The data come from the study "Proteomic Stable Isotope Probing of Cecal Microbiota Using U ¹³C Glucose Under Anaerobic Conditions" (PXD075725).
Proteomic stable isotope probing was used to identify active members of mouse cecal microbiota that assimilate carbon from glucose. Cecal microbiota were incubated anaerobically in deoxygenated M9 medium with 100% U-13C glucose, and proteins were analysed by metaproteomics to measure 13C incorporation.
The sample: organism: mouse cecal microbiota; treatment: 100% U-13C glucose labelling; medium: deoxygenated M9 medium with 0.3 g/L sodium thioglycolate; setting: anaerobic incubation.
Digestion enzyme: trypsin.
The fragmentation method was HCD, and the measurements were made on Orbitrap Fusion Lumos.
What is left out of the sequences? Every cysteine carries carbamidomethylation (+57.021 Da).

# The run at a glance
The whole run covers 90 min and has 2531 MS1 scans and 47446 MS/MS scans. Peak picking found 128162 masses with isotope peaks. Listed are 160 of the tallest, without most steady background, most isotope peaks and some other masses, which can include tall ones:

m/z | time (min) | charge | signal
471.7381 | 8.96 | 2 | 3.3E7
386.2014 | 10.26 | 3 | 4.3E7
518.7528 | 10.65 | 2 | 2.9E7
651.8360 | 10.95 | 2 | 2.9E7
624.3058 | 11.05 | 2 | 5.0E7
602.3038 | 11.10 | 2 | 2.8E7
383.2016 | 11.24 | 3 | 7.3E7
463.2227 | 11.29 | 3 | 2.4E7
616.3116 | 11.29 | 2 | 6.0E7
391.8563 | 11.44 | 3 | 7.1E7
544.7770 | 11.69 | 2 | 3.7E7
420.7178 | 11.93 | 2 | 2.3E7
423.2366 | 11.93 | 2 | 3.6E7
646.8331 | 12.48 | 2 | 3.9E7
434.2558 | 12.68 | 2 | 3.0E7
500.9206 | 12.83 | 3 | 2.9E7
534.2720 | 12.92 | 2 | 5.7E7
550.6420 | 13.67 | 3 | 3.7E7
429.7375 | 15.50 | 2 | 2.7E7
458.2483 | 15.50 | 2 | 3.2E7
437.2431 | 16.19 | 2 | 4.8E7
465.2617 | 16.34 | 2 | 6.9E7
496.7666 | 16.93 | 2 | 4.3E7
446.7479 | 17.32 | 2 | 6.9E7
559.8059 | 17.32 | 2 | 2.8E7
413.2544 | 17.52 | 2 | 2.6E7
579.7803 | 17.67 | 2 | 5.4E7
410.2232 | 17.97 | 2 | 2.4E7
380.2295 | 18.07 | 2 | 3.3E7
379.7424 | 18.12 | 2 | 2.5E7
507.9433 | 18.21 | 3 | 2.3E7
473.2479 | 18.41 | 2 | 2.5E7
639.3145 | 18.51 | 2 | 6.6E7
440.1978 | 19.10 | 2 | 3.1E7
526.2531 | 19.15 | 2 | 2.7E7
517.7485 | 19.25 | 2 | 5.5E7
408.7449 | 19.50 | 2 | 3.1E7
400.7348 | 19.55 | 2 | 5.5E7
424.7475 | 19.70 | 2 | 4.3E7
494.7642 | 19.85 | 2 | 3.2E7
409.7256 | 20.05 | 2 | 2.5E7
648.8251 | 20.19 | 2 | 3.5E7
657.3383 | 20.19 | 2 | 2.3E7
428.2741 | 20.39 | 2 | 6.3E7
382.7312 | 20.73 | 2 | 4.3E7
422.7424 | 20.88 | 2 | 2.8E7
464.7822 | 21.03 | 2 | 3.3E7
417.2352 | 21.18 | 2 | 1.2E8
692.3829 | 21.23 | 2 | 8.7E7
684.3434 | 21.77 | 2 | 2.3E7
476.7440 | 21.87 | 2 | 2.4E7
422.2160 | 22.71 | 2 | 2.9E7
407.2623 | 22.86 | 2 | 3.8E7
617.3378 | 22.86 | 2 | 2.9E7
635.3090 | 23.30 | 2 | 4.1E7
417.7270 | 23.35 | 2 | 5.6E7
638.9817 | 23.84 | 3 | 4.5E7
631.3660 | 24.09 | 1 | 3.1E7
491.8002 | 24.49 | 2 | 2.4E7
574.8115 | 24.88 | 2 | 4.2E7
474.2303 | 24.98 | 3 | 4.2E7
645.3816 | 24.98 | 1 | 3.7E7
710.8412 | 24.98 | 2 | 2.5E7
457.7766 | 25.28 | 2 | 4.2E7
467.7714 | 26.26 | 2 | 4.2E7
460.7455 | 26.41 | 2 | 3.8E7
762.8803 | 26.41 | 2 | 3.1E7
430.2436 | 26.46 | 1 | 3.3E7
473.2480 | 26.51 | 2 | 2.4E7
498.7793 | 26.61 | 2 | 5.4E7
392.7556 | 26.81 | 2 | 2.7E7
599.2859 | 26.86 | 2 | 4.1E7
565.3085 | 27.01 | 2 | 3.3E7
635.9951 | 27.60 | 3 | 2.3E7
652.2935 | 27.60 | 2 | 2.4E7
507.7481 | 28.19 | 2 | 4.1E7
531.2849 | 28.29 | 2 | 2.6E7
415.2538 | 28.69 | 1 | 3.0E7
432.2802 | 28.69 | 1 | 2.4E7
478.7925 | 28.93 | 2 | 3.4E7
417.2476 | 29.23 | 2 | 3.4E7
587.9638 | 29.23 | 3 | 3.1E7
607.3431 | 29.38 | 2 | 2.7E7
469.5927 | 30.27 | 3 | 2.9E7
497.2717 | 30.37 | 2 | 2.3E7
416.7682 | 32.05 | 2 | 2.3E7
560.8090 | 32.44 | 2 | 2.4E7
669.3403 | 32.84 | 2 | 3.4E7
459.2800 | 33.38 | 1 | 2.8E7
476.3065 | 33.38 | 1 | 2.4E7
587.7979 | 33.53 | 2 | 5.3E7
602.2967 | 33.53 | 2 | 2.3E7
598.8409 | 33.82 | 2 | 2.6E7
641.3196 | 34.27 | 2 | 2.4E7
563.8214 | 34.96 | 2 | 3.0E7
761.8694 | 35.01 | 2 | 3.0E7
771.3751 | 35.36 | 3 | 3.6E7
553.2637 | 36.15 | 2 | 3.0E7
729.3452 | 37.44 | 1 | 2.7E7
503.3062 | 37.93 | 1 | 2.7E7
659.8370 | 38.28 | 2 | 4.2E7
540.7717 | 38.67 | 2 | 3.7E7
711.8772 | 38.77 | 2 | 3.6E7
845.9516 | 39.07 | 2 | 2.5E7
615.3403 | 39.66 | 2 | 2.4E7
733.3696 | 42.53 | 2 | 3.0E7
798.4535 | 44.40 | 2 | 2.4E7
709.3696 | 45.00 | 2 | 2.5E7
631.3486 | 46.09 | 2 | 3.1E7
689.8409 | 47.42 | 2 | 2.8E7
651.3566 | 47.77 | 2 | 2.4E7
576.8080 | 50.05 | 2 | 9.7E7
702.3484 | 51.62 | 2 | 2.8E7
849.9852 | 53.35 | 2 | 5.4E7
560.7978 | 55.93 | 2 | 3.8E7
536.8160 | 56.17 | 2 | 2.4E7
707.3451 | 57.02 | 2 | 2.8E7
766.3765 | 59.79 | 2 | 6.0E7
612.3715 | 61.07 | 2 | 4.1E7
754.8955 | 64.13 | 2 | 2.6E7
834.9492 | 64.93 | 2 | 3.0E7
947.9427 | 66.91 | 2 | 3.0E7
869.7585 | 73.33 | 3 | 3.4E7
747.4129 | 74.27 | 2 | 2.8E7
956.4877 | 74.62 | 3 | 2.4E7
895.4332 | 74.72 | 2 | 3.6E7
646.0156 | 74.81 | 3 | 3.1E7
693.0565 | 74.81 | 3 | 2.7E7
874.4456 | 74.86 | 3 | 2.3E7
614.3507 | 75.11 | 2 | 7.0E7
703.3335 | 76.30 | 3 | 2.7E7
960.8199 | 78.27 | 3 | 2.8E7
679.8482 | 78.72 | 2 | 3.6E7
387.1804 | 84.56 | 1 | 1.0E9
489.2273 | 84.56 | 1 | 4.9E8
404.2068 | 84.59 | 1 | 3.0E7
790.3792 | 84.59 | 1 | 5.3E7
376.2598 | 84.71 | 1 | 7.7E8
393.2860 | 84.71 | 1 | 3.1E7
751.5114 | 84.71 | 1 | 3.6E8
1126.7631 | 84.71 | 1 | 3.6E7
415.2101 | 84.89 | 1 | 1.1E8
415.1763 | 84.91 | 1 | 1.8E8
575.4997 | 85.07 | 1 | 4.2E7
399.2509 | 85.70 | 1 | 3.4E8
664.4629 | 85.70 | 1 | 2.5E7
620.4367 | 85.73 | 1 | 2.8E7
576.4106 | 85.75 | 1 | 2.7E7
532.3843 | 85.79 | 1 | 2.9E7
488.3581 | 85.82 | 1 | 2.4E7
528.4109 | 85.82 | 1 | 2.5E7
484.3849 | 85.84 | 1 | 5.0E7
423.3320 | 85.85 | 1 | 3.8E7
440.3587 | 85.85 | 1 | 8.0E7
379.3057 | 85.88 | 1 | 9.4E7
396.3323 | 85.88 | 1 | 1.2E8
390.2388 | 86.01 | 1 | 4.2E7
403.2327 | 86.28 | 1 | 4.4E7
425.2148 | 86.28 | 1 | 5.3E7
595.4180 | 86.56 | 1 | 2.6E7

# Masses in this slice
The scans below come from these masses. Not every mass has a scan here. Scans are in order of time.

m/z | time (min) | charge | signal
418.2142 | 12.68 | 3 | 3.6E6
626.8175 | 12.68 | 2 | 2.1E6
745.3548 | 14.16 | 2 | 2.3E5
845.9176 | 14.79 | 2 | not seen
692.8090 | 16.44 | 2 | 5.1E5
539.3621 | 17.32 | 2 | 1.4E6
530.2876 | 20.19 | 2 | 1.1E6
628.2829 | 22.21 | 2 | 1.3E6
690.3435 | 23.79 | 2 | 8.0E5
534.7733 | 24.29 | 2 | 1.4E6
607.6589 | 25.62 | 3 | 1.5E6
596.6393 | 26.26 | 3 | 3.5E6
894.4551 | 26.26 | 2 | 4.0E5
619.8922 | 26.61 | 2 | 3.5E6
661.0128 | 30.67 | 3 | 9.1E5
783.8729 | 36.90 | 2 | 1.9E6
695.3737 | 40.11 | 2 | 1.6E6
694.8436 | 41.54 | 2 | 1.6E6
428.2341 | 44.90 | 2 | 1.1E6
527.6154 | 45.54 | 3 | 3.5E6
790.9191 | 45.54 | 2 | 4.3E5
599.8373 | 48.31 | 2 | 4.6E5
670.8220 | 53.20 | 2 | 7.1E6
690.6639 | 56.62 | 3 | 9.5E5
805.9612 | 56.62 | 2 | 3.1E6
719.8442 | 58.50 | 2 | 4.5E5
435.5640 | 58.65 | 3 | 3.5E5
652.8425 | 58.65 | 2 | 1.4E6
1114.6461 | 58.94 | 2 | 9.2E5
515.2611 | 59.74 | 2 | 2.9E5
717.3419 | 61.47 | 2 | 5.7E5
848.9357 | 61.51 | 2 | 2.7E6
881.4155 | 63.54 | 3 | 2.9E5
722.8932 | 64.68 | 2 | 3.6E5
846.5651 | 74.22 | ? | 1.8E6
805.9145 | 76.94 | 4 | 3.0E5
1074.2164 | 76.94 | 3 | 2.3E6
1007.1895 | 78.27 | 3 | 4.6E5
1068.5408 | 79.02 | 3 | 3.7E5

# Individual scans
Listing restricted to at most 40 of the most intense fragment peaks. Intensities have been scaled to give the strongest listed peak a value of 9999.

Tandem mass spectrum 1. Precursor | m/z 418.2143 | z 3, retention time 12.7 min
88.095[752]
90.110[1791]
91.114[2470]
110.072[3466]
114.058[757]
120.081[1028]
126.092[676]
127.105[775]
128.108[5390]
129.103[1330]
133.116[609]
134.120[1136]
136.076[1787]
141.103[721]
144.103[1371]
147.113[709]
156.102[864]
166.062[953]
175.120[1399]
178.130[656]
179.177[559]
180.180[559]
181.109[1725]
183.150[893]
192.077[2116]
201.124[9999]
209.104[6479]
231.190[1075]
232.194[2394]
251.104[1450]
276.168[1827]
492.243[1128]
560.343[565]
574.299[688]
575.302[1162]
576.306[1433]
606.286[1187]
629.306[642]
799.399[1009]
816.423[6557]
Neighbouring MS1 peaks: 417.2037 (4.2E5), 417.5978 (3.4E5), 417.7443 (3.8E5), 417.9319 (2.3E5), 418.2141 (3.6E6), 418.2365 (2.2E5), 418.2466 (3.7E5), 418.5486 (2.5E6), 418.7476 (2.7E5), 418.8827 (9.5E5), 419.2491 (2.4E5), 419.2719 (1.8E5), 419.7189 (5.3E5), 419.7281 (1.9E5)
Annotation: {"H immonium": 110.072, "y1": 175.120, "a2": 201.124, "y2": 276.168, "y4": 492.243, "y5": 606.286, "y7-NH3": 799.399, "y7": 816.423}
Ranking:
1) DIAHPINSETR [high]

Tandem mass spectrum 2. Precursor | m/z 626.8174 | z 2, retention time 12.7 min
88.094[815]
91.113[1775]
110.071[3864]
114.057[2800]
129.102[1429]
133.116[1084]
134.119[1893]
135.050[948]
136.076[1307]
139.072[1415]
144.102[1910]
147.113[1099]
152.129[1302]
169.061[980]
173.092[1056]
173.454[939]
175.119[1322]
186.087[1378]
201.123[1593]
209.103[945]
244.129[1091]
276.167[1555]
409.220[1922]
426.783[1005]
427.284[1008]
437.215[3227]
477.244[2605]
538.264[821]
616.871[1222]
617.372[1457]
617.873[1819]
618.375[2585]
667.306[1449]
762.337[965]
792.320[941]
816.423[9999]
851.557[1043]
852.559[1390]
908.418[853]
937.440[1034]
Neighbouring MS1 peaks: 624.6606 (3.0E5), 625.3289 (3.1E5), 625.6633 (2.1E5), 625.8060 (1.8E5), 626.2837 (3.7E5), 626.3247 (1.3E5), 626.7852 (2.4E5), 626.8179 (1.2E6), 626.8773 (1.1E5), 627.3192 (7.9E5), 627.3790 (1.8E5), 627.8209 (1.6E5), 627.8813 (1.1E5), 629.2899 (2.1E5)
The same neutral mass as scan 1, in a different charge state and at about the same time. Shared peaks include that scan's y1, y2 and y7.
Annotation: {"H immonium": 110.071, "y1": 175.119, "a2": 201.123, "y2": 276.167, "a4": 409.220, "b4": 437.215, "y8(2+)": 477.244, "y7": 816.423}
Ranking:
1) DIAHPINSETR [fairly high]

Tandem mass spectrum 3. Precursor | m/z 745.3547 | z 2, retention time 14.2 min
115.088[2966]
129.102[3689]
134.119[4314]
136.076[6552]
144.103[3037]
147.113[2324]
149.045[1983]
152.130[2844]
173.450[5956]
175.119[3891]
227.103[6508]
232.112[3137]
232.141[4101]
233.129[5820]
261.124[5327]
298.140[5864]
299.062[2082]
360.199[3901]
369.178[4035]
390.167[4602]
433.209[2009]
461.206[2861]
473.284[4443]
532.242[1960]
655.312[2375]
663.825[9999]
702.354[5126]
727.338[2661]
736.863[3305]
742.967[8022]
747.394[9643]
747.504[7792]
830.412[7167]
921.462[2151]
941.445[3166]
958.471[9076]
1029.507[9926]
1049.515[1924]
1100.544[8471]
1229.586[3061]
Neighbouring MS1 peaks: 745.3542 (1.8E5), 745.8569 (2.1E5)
Annotation: {"Y immonium": 136.076, "y1": 175.119, "int PE": 227.103, "y2": 232.141, "a2": 233.129, "b2": 261.124, "int PEA": 298.140, "y3": 360.199, "int PEAA": 369.178, "b3": 390.167, "a4": 433.209, "b4": 461.206, "y4": 473.284, "b5": 532.242, "y12-NH3(2+)": 655.312, "y12(2+)": 663.825, "y6": 702.354, "y7": 830.412, "y8-NH3": 941.445, "y8": 958.471, "y9": 1029.507, "y10": 1100.544, "y11": 1229.586}
Ranking:
1) YPEAAQQNDIQGR [high]

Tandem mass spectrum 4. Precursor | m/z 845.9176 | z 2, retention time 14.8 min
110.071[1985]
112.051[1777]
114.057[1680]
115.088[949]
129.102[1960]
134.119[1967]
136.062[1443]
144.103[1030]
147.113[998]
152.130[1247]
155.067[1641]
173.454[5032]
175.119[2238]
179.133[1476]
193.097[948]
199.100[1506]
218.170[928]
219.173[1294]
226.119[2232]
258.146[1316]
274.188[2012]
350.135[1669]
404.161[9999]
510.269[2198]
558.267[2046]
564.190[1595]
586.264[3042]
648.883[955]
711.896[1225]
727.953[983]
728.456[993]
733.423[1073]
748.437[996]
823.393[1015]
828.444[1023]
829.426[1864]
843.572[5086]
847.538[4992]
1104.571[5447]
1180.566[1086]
Annotation: {"H immonium": 110.071, "y1-H2O": 129.102, "y1": 147.113, "a2": 193.097, "y2-H2O": 258.146, "b3": 350.135, "y4": 510.269, "a5": 558.267, "b5": 586.264, "y7": 823.393, "y10": 1104.571, "b11": 1180.566}
Ranking:
1) GYEVHPIASPEPHEK at M+1 [fairly high]

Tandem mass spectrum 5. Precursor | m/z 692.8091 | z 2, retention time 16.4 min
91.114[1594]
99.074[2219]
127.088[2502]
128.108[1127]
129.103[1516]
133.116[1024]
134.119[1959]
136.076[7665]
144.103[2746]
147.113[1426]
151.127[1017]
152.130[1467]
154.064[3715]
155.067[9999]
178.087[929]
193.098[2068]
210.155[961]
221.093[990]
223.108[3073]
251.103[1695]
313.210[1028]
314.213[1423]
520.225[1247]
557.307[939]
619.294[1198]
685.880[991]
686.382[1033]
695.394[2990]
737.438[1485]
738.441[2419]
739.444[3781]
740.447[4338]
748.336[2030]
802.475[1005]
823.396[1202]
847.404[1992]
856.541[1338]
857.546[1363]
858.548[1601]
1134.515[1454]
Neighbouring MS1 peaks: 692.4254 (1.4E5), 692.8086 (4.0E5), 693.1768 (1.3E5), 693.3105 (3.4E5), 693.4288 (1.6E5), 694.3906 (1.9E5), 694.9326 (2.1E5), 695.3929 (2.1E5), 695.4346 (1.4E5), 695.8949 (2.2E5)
Annotation: {"y1-H2O": 129.103, "Y immonium": 136.076, "y1": 147.113, "a2": 223.108, "b2": 251.103, "y5": 619.294, "y6": 748.336, "y7": 847.404, "y10": 1134.515}
Ranking:
1) YSGTEVELDDEK [fairly high]

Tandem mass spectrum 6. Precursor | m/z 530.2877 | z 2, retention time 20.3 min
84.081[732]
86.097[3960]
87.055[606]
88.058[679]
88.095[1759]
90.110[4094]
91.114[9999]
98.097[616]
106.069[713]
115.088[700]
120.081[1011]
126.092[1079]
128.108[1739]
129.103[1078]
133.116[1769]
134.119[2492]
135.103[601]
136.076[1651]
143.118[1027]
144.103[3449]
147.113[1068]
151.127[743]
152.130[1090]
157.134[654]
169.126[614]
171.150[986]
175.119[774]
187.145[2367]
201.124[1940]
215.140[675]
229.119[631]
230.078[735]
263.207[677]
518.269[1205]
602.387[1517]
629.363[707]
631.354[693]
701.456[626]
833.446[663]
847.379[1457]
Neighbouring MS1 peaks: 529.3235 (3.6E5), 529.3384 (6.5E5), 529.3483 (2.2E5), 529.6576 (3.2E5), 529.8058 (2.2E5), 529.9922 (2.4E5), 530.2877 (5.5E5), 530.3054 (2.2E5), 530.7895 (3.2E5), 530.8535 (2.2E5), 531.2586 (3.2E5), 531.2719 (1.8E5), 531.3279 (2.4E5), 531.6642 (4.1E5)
Annotation: {"K-NH3 immonium": 84.081, "N immonium": 87.055, "y1-H2O": 129.103, "y1": 147.113, "b2": 230.078, "y6": 602.387, "y7": 701.456}
Ranking:
1) DNEVVTGVVK [fairly high]

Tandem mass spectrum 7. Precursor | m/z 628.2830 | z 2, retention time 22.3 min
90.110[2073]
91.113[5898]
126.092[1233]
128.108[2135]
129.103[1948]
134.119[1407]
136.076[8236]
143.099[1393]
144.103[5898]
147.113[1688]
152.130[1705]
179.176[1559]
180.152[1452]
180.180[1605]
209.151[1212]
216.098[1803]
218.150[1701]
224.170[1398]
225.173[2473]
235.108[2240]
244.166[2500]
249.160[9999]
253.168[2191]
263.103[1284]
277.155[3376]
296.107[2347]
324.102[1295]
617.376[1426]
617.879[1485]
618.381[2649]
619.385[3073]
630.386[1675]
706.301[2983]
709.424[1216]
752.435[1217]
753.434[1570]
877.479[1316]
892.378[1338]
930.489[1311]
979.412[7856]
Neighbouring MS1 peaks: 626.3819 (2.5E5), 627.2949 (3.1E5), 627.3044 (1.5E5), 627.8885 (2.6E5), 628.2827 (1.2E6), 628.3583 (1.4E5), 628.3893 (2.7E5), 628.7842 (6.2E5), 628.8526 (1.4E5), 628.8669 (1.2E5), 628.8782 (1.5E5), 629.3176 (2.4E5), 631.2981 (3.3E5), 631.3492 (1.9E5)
Annotation: {"y1-H2O": 129.103, "Y immonium": 136.076, "y1": 147.113, "a2": 249.160, "b2": 277.155, "y6": 706.301, "y7": 892.378, "y8": 979.412}
Ranking:
1) LYSWNDENSK [fairly high]

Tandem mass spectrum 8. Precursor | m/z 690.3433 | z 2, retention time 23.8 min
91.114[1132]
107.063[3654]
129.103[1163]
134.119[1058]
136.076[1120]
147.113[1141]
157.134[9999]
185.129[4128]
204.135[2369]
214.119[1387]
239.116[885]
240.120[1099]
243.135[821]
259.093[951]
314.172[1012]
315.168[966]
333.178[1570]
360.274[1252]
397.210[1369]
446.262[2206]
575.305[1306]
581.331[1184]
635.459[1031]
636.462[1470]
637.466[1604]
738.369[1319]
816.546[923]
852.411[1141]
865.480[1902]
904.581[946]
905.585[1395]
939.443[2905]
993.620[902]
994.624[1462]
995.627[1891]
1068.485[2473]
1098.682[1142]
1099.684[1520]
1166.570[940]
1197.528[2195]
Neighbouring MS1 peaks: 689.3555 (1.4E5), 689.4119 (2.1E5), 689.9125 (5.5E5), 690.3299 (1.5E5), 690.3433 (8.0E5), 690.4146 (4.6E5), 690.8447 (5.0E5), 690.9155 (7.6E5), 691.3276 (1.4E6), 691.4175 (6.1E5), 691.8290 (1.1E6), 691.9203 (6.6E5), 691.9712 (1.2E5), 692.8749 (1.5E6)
Annotation: {"y1-H2O": 129.103, "Y immonium": 136.076, "y1": 147.113, "b2": 214.119, "y3": 397.210, "y5": 581.331, "y8": 865.480, "y11": 1166.570}
Ranking:
1) VNDGEGQVALSYK [fairly high]
Apparently also in the isolation window: ALEESNYELEGK [z=2] - b2 185.129, y2 204.135, b3 314.172, y3 333.178, y4 446.262, y5 575.305, y6 738.369, y7 852.411, y8 939.443, y9 1068.485, y10 1197.528

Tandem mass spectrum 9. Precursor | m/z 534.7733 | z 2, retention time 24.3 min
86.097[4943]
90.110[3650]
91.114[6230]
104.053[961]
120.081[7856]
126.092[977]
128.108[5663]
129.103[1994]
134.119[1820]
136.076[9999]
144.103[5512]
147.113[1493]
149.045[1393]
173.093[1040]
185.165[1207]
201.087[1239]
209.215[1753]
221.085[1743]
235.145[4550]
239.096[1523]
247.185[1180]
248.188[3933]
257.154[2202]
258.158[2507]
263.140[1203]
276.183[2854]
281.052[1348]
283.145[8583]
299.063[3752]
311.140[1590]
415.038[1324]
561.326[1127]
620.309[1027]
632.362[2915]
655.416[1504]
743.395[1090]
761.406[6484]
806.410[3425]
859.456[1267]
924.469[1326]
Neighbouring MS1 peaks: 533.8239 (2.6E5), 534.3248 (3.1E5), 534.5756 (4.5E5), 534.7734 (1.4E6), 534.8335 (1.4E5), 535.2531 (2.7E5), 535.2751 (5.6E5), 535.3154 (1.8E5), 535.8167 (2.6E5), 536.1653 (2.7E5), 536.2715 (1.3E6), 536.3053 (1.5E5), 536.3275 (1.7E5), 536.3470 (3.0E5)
Annotation: {"M immonium": 104.053, "y1-H2O": 129.103, "Y immonium": 136.076, "y1": 147.113, "a2": 235.145, "b2": 263.140, "y6": 620.309, "y8": 806.410}
Ranking:
1) VYSVEAAMAK [fairly high]

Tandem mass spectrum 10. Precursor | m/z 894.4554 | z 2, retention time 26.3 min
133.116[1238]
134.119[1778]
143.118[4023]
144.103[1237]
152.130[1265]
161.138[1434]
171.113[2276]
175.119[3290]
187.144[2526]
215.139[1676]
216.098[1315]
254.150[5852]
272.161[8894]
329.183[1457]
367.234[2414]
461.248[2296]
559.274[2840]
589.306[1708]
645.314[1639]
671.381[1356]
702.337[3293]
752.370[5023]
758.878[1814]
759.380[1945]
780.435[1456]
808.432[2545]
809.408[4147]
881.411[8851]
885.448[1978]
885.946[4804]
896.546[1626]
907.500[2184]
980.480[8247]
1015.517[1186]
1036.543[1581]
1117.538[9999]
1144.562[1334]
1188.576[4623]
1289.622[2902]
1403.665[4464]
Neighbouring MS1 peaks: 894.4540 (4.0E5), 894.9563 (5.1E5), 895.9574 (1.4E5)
Annotation: {"a2": 143.118, "b2": 171.113, "y1": 175.119, "int IT-CO": 187.144, "int IT": 215.139, "int NT": 216.098, "b3-H2O": 254.150, "b3": 272.161, "int TIN": 329.183, "b4-H2O": 367.234, "y4": 461.248, "y9(2+)": 559.274, "y5": 589.306, "y11(2+)": 645.314, "y12(2+)": 702.337, "y6": 752.370, "y13(2+)": 758.878, "y13(2+) iso1": 759.380, "a8": 780.435, "b8": 808.432, "y14(2+)": 809.408, "y7": 881.411, "precursor-H2O(2+)": 885.448, "precursor-NH3(2+)": 885.946, "b9": 907.500, "y8": 980.480, "b10": 1036.543, "y9": 1117.538, "y10": 1188.576, "y11": 1289.622, "y12": 1403.665}
Ranking:
1) GITINTAHVEYQTANR [high]

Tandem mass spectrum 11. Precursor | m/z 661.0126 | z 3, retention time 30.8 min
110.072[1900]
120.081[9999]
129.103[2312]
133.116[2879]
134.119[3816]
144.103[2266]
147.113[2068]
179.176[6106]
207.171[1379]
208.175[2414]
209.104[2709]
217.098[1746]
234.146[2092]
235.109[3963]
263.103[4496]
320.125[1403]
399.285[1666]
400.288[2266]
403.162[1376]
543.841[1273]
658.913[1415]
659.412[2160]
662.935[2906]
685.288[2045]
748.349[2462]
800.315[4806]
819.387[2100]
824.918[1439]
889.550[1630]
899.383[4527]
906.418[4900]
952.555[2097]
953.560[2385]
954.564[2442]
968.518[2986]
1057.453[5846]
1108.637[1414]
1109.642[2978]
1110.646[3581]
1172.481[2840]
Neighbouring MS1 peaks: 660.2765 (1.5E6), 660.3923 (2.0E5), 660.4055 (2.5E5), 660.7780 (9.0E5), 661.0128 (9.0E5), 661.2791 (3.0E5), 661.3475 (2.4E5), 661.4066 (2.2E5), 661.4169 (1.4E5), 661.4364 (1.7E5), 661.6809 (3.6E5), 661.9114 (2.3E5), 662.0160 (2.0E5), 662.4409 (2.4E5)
Annotation: {"H immonium": 110.072, "F immonium": 120.081, "y1-H2O": 129.103, "y1": 147.113, "b2": 209.104, "y2": 234.146, "b17(2+)": 824.918}
Ranking:
1) HALSNSLGFGGHNATLAVSK [low]

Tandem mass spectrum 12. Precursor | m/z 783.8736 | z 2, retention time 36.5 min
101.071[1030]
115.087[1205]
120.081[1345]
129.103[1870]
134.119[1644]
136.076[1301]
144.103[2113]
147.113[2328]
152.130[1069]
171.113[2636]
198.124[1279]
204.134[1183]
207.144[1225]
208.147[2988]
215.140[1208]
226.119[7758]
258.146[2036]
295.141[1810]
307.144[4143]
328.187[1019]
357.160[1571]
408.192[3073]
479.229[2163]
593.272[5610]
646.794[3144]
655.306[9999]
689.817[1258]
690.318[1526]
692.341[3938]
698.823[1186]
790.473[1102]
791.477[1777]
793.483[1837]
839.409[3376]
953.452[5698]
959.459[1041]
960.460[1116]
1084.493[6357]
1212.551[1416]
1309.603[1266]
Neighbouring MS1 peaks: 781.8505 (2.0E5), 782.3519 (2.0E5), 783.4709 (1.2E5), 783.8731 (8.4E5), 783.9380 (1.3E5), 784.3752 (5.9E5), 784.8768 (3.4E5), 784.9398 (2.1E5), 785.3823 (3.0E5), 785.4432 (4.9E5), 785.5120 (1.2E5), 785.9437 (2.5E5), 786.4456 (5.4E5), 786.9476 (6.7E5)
Annotation: {"Q immonium": 101.071, "F immonium": 120.081, "y1-H2O": 129.103, "y1": 147.113, "b2": 171.113, "int PQ-CO": 198.124, "int PQ": 226.119, "b3": 258.146, "y2": 307.144, "int PQM": 357.160, "y3": 408.192, "y4": 479.229, "y5": 593.272, "y11-NH3(2+)": 646.794, "y11(2+)": 655.306, "y12-H2O(2+)": 689.817, "y12-H2O(2+) iso1": 690.318, "y6": 692.341, "y12(2+)": 698.823, "y7": 839.409, "y8": 953.452, "y9": 1084.493, "y10": 1212.551, "y11": 1309.603}
Ranking:
1) IGSPQMNFVNATCK [high]

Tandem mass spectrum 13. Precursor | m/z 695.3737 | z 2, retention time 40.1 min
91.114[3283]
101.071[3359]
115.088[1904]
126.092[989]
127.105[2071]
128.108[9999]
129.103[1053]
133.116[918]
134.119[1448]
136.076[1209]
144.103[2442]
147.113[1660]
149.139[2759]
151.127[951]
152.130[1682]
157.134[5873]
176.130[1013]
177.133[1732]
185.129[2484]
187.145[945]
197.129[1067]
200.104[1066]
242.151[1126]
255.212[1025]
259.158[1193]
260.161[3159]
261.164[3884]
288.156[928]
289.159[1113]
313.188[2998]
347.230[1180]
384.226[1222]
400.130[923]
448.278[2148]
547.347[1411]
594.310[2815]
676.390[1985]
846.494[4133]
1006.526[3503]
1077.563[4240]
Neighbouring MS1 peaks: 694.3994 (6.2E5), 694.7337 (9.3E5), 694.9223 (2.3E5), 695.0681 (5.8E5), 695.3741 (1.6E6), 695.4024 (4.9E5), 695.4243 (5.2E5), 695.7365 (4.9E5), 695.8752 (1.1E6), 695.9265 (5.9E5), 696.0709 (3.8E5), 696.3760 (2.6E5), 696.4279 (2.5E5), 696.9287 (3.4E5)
Annotation: {"Q immonium": 101.071, "y1-H2O": 129.103, "y1": 147.113, "a2": 157.134, "b2": 185.129, "int QA": 200.104, "int LQ": 242.151, "int VTS": 288.156, "b3": 313.188, "y3": 347.230, "b4": 384.226, "y4": 448.278, "y5": 547.347, "y11-H2O(2+)": 594.310, "y6": 676.390, "y8": 846.494, "y9": 1006.526, "y10": 1077.563}
Ranking:
1) ALQACGLEVTSIK [high]

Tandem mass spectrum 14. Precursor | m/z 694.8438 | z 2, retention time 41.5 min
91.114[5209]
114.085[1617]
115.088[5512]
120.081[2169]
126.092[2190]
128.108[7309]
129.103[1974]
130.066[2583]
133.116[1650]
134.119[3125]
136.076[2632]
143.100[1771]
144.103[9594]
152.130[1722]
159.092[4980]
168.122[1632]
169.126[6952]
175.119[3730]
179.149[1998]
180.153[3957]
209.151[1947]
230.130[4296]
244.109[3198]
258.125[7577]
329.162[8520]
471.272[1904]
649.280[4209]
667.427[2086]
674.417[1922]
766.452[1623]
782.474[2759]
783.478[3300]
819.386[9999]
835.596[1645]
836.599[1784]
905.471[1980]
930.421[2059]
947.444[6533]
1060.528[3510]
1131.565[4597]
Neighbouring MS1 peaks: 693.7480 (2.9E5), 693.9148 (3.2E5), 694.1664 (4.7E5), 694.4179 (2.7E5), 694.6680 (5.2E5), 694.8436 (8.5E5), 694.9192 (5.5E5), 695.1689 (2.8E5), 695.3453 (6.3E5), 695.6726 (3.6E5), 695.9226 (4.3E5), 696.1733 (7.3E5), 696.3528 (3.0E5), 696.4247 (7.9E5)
Annotation: {"W immonium": 159.092, "y1": 175.119, "a2": 230.130, "b2": 258.125, "b3": 329.162, "y5": 649.280, "y7": 819.386, "y8-NH3": 930.421, "y8": 947.444, "y9": 1060.528, "y10": 1131.565}
Ranking:
1) WAALQGISEEER [high]

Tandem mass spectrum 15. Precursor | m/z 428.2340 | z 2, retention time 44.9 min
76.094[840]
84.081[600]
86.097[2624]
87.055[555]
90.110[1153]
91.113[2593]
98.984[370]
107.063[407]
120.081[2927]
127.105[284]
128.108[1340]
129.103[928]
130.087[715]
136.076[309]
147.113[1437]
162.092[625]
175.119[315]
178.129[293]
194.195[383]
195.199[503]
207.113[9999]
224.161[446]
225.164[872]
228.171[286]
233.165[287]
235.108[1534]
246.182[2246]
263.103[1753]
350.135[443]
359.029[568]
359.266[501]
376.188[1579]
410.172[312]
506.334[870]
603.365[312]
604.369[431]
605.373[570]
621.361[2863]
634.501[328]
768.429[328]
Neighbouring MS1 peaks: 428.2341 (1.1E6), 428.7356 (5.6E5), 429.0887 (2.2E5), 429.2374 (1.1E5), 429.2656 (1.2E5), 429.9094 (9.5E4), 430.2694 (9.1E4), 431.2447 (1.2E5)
Annotation: {"K-NH3 immonium": 84.081, "L/I immonium": 86.097, "F immonium": 120.081, "y1-H2O": 129.103, "y1-NH3": 130.087, "y1": 147.113, "a2": 207.113, "y2-H2O": 228.171, "b2": 235.108, "y2": 246.182, "int FD": 263.103, "b3": 350.135, "y3": 359.266, "int DFI": 376.188, "int FDF": 410.172, "y4": 506.334, "y5": 621.361, "y6": 768.429}
Ranking:
1) SFDFIVK [fairly high]

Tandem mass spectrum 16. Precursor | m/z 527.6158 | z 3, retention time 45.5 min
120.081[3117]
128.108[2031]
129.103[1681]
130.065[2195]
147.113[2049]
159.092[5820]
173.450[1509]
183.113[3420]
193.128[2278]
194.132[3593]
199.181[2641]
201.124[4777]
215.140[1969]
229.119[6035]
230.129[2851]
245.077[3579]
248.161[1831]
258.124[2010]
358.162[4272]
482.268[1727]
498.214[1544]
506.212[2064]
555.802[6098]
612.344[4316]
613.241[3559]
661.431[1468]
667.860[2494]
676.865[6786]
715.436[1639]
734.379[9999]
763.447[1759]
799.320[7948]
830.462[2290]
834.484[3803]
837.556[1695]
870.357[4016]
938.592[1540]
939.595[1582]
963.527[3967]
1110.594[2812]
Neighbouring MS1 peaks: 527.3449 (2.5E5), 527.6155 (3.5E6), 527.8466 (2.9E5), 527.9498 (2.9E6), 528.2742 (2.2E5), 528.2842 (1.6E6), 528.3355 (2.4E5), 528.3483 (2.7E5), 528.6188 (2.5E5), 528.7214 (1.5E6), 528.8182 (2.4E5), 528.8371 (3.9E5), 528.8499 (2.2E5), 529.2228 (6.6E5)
Annotation: {"F immonium": 120.081, "y1-H2O": 129.103, "y1": 147.113, "a2": 201.124, "b2": 229.119, "int DE": 245.077, "y2": 248.161, "b3": 358.162, "y8(2+)": 482.268, "y9(2+)": 555.802, "y10(2+)": 612.344, "y11-H2O(2+)": 667.860, "y11(2+)": 676.865, "y12(2+)": 734.379, "y6": 763.447, "y7": 834.484, "y8": 963.527, "y9": 1110.594}
Ranking:
1) LDELFEAYRPVTK [high]

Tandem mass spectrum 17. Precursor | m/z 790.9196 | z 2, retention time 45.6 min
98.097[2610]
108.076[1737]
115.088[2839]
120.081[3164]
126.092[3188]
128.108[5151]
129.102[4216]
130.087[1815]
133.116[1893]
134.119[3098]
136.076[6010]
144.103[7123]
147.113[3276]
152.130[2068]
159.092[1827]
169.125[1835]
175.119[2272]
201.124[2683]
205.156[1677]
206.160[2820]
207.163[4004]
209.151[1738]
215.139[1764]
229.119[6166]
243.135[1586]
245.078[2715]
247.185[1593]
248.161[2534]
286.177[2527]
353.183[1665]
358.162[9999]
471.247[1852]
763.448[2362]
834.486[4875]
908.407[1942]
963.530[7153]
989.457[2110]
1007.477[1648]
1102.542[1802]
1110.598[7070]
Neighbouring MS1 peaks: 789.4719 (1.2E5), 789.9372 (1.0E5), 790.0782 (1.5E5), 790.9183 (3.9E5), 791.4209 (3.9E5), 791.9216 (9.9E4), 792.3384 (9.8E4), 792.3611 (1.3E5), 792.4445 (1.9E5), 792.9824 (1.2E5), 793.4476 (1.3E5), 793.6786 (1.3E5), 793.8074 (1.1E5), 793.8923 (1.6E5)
Same neutral mass as scan 16, at another charge and at about the same time. The peaks in common include scan 16's b2, b3, y1, y2, y6, y7, y8 and y9.
Annotation: {"F immonium": 120.081, "y1-H2O": 129.102, "y1-NH3": 130.087, "Y immonium": 136.076, "y1": 147.113, "a2": 201.124, "int EL-CO": 215.139, "b2": 229.119, "int EL": 243.135, "int DE": 245.078, "y2": 248.161, "b3": 358.162, "b4": 471.247, "y6": 763.448, "y7": 834.486, "y8": 963.530, "y9": 1110.598}
Ranking:
1) LDELFEAYRPVTK [high]

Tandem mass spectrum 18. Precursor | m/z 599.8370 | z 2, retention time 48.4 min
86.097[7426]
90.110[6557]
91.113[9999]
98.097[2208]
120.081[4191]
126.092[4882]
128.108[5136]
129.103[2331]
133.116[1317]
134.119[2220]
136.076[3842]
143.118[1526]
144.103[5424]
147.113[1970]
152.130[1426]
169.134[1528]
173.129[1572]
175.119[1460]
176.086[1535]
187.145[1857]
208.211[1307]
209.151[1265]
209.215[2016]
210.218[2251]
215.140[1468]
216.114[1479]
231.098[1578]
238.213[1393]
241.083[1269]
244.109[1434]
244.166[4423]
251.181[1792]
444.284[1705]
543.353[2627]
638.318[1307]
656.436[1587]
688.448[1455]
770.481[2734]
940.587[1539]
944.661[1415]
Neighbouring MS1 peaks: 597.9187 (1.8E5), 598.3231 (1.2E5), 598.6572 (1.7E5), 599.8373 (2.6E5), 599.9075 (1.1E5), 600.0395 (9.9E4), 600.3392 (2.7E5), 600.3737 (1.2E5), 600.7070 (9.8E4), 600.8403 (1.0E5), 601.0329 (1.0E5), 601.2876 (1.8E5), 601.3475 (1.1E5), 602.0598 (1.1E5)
Annotation: {"L/I immonium": 86.097, "y1-H2O": 129.103, "y1": 147.113, "a2": 231.098, "b2-H2O": 241.083, "y2": 244.166, "y4": 444.284, "y5": 543.353, "b6-H2O": 638.318, "y6": 656.436, "y7": 770.481, "y9": 940.587}
Ranking:
1) EEGLNIVSLPK [high]

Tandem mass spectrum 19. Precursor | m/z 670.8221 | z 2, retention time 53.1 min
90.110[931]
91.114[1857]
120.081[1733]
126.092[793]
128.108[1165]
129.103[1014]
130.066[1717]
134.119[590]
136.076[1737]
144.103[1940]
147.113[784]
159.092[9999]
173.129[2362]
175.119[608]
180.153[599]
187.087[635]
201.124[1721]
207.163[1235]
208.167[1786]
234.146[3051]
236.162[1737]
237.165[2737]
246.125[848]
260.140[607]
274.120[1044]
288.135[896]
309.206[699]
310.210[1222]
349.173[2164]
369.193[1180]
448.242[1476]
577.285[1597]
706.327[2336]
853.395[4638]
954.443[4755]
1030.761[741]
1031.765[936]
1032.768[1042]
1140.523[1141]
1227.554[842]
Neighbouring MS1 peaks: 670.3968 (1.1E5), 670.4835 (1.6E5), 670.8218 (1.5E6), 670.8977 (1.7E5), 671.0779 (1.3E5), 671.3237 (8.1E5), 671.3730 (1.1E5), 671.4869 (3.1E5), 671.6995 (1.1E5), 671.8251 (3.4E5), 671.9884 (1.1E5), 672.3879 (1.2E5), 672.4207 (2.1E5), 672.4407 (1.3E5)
Annotation: {"F immonium": 120.081, "y1-H2O": 129.103, "y1": 147.113, "W immonium": 159.092, "a2": 173.129, "b2": 201.124, "y2": 234.146, "int SW-CO": 246.125, "int WT-CO": 260.140, "int SW": 274.120, "int WT": 288.135, "y3": 349.173, "b3-H2O": 369.193, "y4": 448.242, "y5": 577.285, "y6": 706.327, "y7": 853.395, "y8": 954.443, "y9": 1140.523, "y10": 1227.554}
Ranking:
1) LSWTFEEVDSK [high]

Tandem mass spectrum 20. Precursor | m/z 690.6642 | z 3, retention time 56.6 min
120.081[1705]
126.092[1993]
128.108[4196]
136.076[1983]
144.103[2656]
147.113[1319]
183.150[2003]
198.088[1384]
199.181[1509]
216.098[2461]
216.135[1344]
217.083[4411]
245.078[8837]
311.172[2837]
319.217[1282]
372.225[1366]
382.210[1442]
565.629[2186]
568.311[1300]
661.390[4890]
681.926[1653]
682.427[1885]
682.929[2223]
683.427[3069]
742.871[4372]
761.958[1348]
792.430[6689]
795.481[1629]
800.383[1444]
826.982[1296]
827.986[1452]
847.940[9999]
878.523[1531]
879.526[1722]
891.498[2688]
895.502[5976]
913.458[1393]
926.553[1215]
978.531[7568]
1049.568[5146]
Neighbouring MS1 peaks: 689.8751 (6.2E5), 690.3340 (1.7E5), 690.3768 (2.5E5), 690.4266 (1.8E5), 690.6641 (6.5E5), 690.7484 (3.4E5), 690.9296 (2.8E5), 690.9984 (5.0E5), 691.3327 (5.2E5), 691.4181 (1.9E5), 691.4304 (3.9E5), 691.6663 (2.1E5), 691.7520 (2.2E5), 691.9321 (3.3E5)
Annotation: {"Y immonium": 136.076, "a2": 217.083, "b2": 245.078, "y15(3+)": 565.629, "y6": 683.427, "y13(2+)": 742.871, "y15(2+)": 847.940, "y8": 895.502, "y16(2+)": 913.458}
Ranking:
1) DEMPIYGTHMPDLAVQPR [fairly high]
Apparently also in the isolation window: GASLASVMGATLATK [z=2] - y1 147.113, b3 216.098, y7 661.390, y8 792.430, y9 891.498, y10 978.531, y11 1049.568

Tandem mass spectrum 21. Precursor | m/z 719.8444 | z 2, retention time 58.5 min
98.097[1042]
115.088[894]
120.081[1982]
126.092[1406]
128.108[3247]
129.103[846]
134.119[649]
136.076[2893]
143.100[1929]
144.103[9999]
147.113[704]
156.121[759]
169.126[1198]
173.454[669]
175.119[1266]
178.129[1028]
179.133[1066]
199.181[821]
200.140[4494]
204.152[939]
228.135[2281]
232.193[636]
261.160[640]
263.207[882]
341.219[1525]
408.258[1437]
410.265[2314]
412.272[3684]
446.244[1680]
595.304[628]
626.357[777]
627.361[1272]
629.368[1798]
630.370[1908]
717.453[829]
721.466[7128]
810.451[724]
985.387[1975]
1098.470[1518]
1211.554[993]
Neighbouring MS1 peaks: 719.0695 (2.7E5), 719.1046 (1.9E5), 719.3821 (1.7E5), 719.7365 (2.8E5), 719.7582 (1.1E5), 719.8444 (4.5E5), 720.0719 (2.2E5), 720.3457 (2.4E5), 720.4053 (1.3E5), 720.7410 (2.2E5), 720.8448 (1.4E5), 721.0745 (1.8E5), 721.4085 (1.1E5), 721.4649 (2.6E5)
Annotation: {"F immonium": 120.081, "y1": 175.119, "a2": 200.140, "b2": 228.135, "b3": 341.219, "y5": 595.304, "y8": 985.387, "y9": 1098.470, "y10": 1211.554}
Ranking:
1) NILICDDAAFMR [fairly high]

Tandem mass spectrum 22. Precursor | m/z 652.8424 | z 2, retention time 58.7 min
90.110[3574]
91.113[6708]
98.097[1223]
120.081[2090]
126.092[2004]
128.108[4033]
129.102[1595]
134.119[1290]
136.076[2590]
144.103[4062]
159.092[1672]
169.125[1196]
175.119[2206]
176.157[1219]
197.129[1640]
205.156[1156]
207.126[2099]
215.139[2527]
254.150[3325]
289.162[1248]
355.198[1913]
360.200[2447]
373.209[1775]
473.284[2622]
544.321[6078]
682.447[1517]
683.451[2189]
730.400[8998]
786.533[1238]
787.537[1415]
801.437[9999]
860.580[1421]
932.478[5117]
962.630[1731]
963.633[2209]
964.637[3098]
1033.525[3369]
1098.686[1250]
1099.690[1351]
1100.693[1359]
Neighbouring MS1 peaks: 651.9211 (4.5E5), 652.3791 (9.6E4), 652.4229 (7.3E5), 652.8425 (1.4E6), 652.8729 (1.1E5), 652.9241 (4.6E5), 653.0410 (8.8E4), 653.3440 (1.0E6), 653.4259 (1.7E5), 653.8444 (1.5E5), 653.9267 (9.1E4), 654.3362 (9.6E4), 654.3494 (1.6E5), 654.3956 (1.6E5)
Annotation: {"W immonium": 159.092, "y1": 175.119, "int TL-H2O": 197.129, "int TL": 215.139, "b3-H2O": 254.150, "y2": 289.162, "b4-H2O": 355.198, "y3": 360.200, "b4": 373.209, "y4": 473.284, "y5": 544.321, "y6": 730.400, "y7": 801.437, "y8": 932.478, "y9": 1033.525}
Ranking:
1) GTLTMAWAIANR [high]

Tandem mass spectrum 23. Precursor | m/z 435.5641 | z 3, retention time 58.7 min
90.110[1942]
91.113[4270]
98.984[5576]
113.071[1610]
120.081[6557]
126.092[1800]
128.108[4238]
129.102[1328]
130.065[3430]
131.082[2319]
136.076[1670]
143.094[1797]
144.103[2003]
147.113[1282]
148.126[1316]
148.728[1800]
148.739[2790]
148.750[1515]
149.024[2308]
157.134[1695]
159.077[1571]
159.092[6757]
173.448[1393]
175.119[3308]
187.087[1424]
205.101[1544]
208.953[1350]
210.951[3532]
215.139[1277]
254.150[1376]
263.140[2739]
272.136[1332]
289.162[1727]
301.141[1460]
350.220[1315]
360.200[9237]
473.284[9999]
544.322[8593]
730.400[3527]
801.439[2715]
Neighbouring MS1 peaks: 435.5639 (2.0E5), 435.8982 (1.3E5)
The same neutral mass as scan 22, at another charge and at about the same time. Recurring here: scan 22's y1, y2, y3, y4, y5, y6 and y7.
Annotation: {"a2": 131.082, "b2": 159.077, "W immonium": 159.092, "y1": 175.119, "int TL": 215.139, "b3-H2O": 254.150, "y2-NH3": 272.136, "y2": 289.162, "y3": 360.200, "y4": 473.284, "y5": 544.322, "y6": 730.400, "y7": 801.439}
Ranking:
1) GTLTMAWAIANR [high]

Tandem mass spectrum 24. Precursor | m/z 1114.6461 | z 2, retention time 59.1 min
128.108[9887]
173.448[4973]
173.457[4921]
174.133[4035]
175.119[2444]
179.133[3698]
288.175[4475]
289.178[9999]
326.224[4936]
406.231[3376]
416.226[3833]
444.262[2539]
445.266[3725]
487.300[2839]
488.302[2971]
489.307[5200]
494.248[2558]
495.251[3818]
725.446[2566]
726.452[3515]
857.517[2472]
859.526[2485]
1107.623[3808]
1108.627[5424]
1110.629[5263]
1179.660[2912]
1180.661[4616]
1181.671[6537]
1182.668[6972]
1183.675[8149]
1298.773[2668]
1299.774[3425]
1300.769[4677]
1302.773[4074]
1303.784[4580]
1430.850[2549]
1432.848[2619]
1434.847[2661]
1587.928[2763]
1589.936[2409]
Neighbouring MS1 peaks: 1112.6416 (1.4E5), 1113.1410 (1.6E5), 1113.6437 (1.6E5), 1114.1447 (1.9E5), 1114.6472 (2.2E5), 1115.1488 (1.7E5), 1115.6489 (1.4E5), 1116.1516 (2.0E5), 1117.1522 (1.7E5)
Annotation: none
Ranking: unassigned

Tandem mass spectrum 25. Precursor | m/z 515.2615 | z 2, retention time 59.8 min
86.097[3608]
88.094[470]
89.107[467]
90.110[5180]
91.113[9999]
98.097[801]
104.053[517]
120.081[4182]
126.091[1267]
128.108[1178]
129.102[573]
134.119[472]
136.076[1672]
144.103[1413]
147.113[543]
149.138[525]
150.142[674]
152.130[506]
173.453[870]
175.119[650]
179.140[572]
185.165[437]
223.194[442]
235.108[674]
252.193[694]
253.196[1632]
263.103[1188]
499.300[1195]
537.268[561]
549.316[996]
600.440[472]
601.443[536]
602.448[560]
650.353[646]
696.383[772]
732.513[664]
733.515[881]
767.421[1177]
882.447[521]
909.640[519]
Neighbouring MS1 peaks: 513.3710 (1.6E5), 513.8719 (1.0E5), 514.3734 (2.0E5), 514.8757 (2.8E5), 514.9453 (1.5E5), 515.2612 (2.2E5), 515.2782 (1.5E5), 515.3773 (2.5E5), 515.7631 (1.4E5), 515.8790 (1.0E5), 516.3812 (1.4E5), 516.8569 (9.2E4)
Annotation: {"L/I immonium": 86.097, "F immonium": 120.081, "y1": 175.119, "a2": 235.108, "b2": 263.103, "y4": 549.316, "y5": 696.383, "y6": 767.421, "y7": 882.447}
Ranking:
1) FDAFFNIR [high]

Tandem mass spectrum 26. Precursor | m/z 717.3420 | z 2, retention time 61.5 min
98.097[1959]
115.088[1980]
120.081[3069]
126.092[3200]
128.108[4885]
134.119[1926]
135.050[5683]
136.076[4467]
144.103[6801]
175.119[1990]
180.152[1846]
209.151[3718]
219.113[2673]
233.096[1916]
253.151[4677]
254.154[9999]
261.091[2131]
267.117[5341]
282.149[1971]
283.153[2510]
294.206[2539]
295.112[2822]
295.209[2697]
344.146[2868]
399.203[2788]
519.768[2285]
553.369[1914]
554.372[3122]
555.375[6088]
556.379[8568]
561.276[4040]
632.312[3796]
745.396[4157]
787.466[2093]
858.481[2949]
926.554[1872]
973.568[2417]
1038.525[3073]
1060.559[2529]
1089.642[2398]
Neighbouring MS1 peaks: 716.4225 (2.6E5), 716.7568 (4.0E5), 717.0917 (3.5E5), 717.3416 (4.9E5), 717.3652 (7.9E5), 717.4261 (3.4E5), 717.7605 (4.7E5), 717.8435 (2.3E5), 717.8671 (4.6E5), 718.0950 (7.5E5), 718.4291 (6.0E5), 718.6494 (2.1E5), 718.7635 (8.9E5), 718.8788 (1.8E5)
Annotation: {"F immonium": 120.081, "Y immonium": 136.076, "a2": 267.117, "b2": 295.112, "y10(2+)": 519.768, "y11-H2O(2+)": 561.276, "y10": 1038.525}
Ranking:
1) YMTPGGIFDAYAK [low]
Apparently also in the isolation window: EMLAMILAGGQGSR [z=2] - y1 175.119, b2 261.091, y7 632.312, y8 745.396, y9 858.481, y11 1060.559

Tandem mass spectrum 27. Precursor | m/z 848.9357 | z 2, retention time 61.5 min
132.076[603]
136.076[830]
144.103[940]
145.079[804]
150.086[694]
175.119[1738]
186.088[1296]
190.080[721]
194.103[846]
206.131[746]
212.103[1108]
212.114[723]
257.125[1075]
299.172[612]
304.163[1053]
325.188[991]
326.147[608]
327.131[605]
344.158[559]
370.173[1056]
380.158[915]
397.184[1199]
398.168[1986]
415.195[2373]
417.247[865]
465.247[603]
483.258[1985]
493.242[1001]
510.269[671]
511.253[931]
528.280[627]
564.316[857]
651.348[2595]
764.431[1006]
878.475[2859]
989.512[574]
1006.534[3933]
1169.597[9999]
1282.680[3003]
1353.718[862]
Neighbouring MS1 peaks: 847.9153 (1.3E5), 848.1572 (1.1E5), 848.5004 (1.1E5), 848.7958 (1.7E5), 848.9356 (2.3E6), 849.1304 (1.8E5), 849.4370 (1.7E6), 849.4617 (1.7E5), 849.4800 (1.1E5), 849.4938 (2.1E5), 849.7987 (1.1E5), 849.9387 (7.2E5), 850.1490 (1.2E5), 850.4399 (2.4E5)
Annotation: {"Y immonium": 136.076, "y1": 175.119, "int AN": 186.088, "b3-H2O": 212.103, "int ANA": 257.125, "int NAI": 299.172, "y2": 304.163, "b4-H2O": 326.147, "b4-NH3": 327.131, "b4": 344.158, "b5-H2O": 397.184, "b5-NH3": 398.168, "b5": 415.195, "y3": 417.247, "b6-H2O": 510.269, "b6-NH3": 511.253, "b6": 528.280, "y4": 564.316, "y5": 651.348, "y6": 764.431, "y7": 878.475, "y8-NH3": 989.512, "y8": 1006.534, "y9": 1169.597, "y10": 1282.680, "y11": 1353.718}
Ranking:
1) GTANAIYQNISFIER [high]

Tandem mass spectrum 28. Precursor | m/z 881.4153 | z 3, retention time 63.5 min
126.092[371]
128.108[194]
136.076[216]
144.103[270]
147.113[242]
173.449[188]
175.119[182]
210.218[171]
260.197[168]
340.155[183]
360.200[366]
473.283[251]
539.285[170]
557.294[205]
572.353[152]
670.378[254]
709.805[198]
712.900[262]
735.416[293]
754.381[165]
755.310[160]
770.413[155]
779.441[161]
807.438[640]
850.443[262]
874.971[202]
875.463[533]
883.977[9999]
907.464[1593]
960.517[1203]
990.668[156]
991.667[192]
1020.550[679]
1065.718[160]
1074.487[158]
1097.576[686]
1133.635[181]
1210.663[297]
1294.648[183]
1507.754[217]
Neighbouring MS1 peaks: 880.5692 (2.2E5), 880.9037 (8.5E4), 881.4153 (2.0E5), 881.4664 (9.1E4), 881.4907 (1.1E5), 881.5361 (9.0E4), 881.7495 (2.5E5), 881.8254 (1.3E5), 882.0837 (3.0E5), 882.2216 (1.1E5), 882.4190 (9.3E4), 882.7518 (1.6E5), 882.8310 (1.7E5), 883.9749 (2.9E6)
Annotation: {"Y immonium": 136.076, "y1": 175.119, "y3": 360.200, "y4": 473.283, "y5": 572.353, "y6": 735.416, "b14(2+)": 755.310, "y7": 850.443, "y8": 907.464, "y9": 1020.550, "b10": 1074.487, "y10": 1133.635}
Ranking:
1) TGEYHTLTGNMSGCLIGDYVIGQR [fairly high]

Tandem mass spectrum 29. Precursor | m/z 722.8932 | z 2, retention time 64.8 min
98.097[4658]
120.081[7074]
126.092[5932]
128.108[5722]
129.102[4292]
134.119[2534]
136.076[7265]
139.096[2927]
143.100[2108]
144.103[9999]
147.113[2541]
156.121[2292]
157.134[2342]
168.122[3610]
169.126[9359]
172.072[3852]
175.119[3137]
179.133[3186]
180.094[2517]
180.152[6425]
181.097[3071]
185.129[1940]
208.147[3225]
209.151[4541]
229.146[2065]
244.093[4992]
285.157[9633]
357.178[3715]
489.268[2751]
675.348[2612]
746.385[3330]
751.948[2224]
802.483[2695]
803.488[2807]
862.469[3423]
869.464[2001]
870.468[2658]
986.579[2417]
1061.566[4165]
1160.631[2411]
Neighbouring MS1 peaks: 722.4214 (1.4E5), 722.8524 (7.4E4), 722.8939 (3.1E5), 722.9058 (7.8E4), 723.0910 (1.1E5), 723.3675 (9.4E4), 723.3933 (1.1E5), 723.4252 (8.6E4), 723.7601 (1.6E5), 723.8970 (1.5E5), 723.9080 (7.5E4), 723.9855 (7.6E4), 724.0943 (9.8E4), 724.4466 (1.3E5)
Annotation: {"y1-H2O": 129.102, "y1": 147.113, "b2": 172.072, "b3": 285.157, "y5": 489.268, "y6": 675.348, "y7": 746.385, "y10": 1061.566, "y11": 1160.631}
Ranking:
1) NGLVTTIAWGIDGK [medium]
2) NGLVTTIAWGLDGK [very low]

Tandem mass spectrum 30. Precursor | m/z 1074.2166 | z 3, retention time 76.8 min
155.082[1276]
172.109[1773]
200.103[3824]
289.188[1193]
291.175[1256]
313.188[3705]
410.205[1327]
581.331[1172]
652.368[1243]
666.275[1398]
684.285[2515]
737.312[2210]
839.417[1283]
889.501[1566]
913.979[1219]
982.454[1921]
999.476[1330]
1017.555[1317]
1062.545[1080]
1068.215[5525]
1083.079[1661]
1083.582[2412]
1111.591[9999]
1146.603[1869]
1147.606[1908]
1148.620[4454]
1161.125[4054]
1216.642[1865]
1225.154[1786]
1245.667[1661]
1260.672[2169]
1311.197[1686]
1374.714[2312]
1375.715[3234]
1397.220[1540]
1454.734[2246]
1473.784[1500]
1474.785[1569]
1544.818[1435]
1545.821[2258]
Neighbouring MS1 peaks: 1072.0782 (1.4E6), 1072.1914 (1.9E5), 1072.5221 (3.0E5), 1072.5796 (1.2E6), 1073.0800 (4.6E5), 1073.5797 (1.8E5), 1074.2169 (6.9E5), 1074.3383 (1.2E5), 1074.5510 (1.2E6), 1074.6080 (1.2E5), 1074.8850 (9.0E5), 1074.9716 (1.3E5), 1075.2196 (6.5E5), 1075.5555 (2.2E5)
Annotation: {"int GP": 155.082, "a2": 172.109, "b2": 200.103, "b3": 313.188, "b4-H2O": 410.205, "b7-NH3": 684.285, "y7": 839.417, "y16(2+)": 913.979, "b10-NH3": 982.454, "b10": 999.476, "precursor-H2O(3+)": 1068.215, "y19(2+)": 1083.079, "y19(2+) iso1": 1083.582, "y20(2+)": 1111.591, "y10": 1148.620, "y21(2+)": 1161.125, "y22-NH3(2+)": 1216.642, "y22(2+)": 1225.154, "y23(2+)": 1260.672, "y24(2+)": 1311.197, "y26(2+)": 1397.220, "y27(2+)": 1454.734}
Ranking:
1) QAIDGDTAQVGPQIAEHLDLPVISYAEELK [fairly high]

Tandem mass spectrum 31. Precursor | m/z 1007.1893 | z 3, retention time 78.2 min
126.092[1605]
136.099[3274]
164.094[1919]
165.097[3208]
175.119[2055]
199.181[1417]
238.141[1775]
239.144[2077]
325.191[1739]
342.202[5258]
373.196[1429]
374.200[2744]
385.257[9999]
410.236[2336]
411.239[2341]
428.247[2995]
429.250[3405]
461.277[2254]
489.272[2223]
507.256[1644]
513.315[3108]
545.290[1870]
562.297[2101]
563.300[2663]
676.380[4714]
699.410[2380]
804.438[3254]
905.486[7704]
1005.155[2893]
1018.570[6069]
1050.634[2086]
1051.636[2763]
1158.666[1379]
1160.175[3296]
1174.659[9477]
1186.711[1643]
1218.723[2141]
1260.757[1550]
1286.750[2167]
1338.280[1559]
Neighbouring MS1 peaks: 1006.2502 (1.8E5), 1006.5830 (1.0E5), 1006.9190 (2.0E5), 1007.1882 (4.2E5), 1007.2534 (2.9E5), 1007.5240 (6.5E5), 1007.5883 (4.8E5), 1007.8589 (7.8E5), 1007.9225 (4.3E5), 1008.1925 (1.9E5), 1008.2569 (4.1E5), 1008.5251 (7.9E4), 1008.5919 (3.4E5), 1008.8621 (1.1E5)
Annotation: {"y1": 175.119, "a2": 199.181, "b3": 342.202, "y3": 385.257, "a4": 461.277, "b4": 489.272, "y4": 513.315, "y5": 676.380, "b6": 699.410, "y6": 804.438, "y7": 905.486, "y8": 1018.570, "y10": 1174.659}
Ranking:
1) IIDFPLSNCINSGVDTVGVLTQYQPLR [fairly high]

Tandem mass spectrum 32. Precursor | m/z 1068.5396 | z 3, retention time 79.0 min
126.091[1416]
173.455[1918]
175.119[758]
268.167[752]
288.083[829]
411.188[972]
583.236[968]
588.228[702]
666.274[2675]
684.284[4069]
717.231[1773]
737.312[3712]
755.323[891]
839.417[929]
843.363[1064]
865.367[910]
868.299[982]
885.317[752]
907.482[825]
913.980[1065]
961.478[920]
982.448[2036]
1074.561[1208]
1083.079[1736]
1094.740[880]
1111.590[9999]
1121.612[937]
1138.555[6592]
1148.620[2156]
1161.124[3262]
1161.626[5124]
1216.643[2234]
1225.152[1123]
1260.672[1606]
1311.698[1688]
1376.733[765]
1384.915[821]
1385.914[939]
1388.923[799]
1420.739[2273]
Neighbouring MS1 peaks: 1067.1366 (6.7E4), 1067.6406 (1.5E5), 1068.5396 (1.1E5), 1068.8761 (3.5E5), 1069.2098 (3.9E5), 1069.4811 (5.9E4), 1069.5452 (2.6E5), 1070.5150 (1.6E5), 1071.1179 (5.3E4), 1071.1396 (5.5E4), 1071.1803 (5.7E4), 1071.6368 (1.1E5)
Compared with scan 30, the neutral mass is about 17.03 Da lighter. Recurring here: that scan's y7, y10, y16(2+), y19(2+), y20(2+), y21(2+), y22(2+) and y23(2+). Shifted by that mass: that scan's b10 to 982.448.
Annotation: {"a3": 268.167, "int DGD": 288.083, "b4": 411.188, "b6": 583.236, "b7-H2O": 666.274, "b7": 684.284, "b8-H2O": 737.312, "b8": 755.323, "y7": 839.417, "b9-H2O": 865.367, "y16(2+)": 913.980, "b10": 982.448, "y19-NH3(2+)": 1074.561, "y19(2+)": 1083.079, "y20(2+)": 1111.590, "y10": 1148.620, "y21(2+)": 1161.124, "y21(2+) iso1": 1161.626, "y22-NH3(2+)": 1216.643, "y22(2+)": 1225.152, "y23(2+)": 1260.672, "y12": 1376.733}
Ranking:
1) [-17.0265]-QAIDGDTAQVGPQIAEHLDLPVISYAEELK [fairly high]

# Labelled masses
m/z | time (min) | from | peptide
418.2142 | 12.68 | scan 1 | DIAHPINSETR
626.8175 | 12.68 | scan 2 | DIAHPINSETR
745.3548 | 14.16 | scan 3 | YPEAAQQNDIQGR
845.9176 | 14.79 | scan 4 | GYEVHPIASPEPHEK at M+1
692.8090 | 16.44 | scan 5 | YSGTEVELDDEK
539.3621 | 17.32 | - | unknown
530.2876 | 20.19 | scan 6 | DNEVVTGVVK
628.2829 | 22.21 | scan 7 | LYSWNDENSK
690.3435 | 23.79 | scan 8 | VNDGEGQVALSYK
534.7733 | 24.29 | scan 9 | VYSVEAAMAK
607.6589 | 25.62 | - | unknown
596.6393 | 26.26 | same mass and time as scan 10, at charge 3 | GITINTAHVEYQTANR
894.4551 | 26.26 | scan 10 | GITINTAHVEYQTANR
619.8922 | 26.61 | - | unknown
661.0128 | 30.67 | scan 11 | HALSNSLGFGGHNATLAVSK (uncertain)
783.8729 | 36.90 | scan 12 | IGSPQMNFVNATCK
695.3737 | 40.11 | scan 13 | ALQACGLEVTSIK
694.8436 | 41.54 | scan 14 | WAALQGISEEER
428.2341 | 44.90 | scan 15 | SFDFIVK
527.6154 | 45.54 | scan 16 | LDELFEAYRPVTK
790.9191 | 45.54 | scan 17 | LDELFEAYRPVTK
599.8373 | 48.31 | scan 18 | EEGLNIVSLPK
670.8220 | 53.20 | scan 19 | LSWTFEEVDSK
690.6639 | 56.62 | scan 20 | DEMPIYGTHMPDLAVQPR
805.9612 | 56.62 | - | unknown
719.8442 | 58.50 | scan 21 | NILICDDAAFMR
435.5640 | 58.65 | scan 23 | GTLTMAWAIANR
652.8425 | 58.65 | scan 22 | GTLTMAWAIANR
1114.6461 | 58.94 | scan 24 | unknown
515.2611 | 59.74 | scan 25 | FDAFFNIR
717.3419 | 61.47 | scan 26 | YMTPGGIFDAYAK (uncertain)
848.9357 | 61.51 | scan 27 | GTANAIYQNISFIER
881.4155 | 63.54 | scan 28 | TGEYHTLTGNMSGCLIGDYVIGQR
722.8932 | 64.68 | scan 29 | NGLVTTIAWGIDGK (I or L uncertain)
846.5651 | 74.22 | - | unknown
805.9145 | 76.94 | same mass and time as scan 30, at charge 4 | QAIDGDTAQVGPQIAEHLDLPVISYAEELK
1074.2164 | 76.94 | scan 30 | QAIDGDTAQVGPQIAEHLDLPVISYAEELK
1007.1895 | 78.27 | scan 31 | IIDFPLSNCINSGVDTVGVLTQYQPLR
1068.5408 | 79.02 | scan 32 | [-17.0265]-QAIDGDTAQVGPQIAEHLDLPVISYAEELK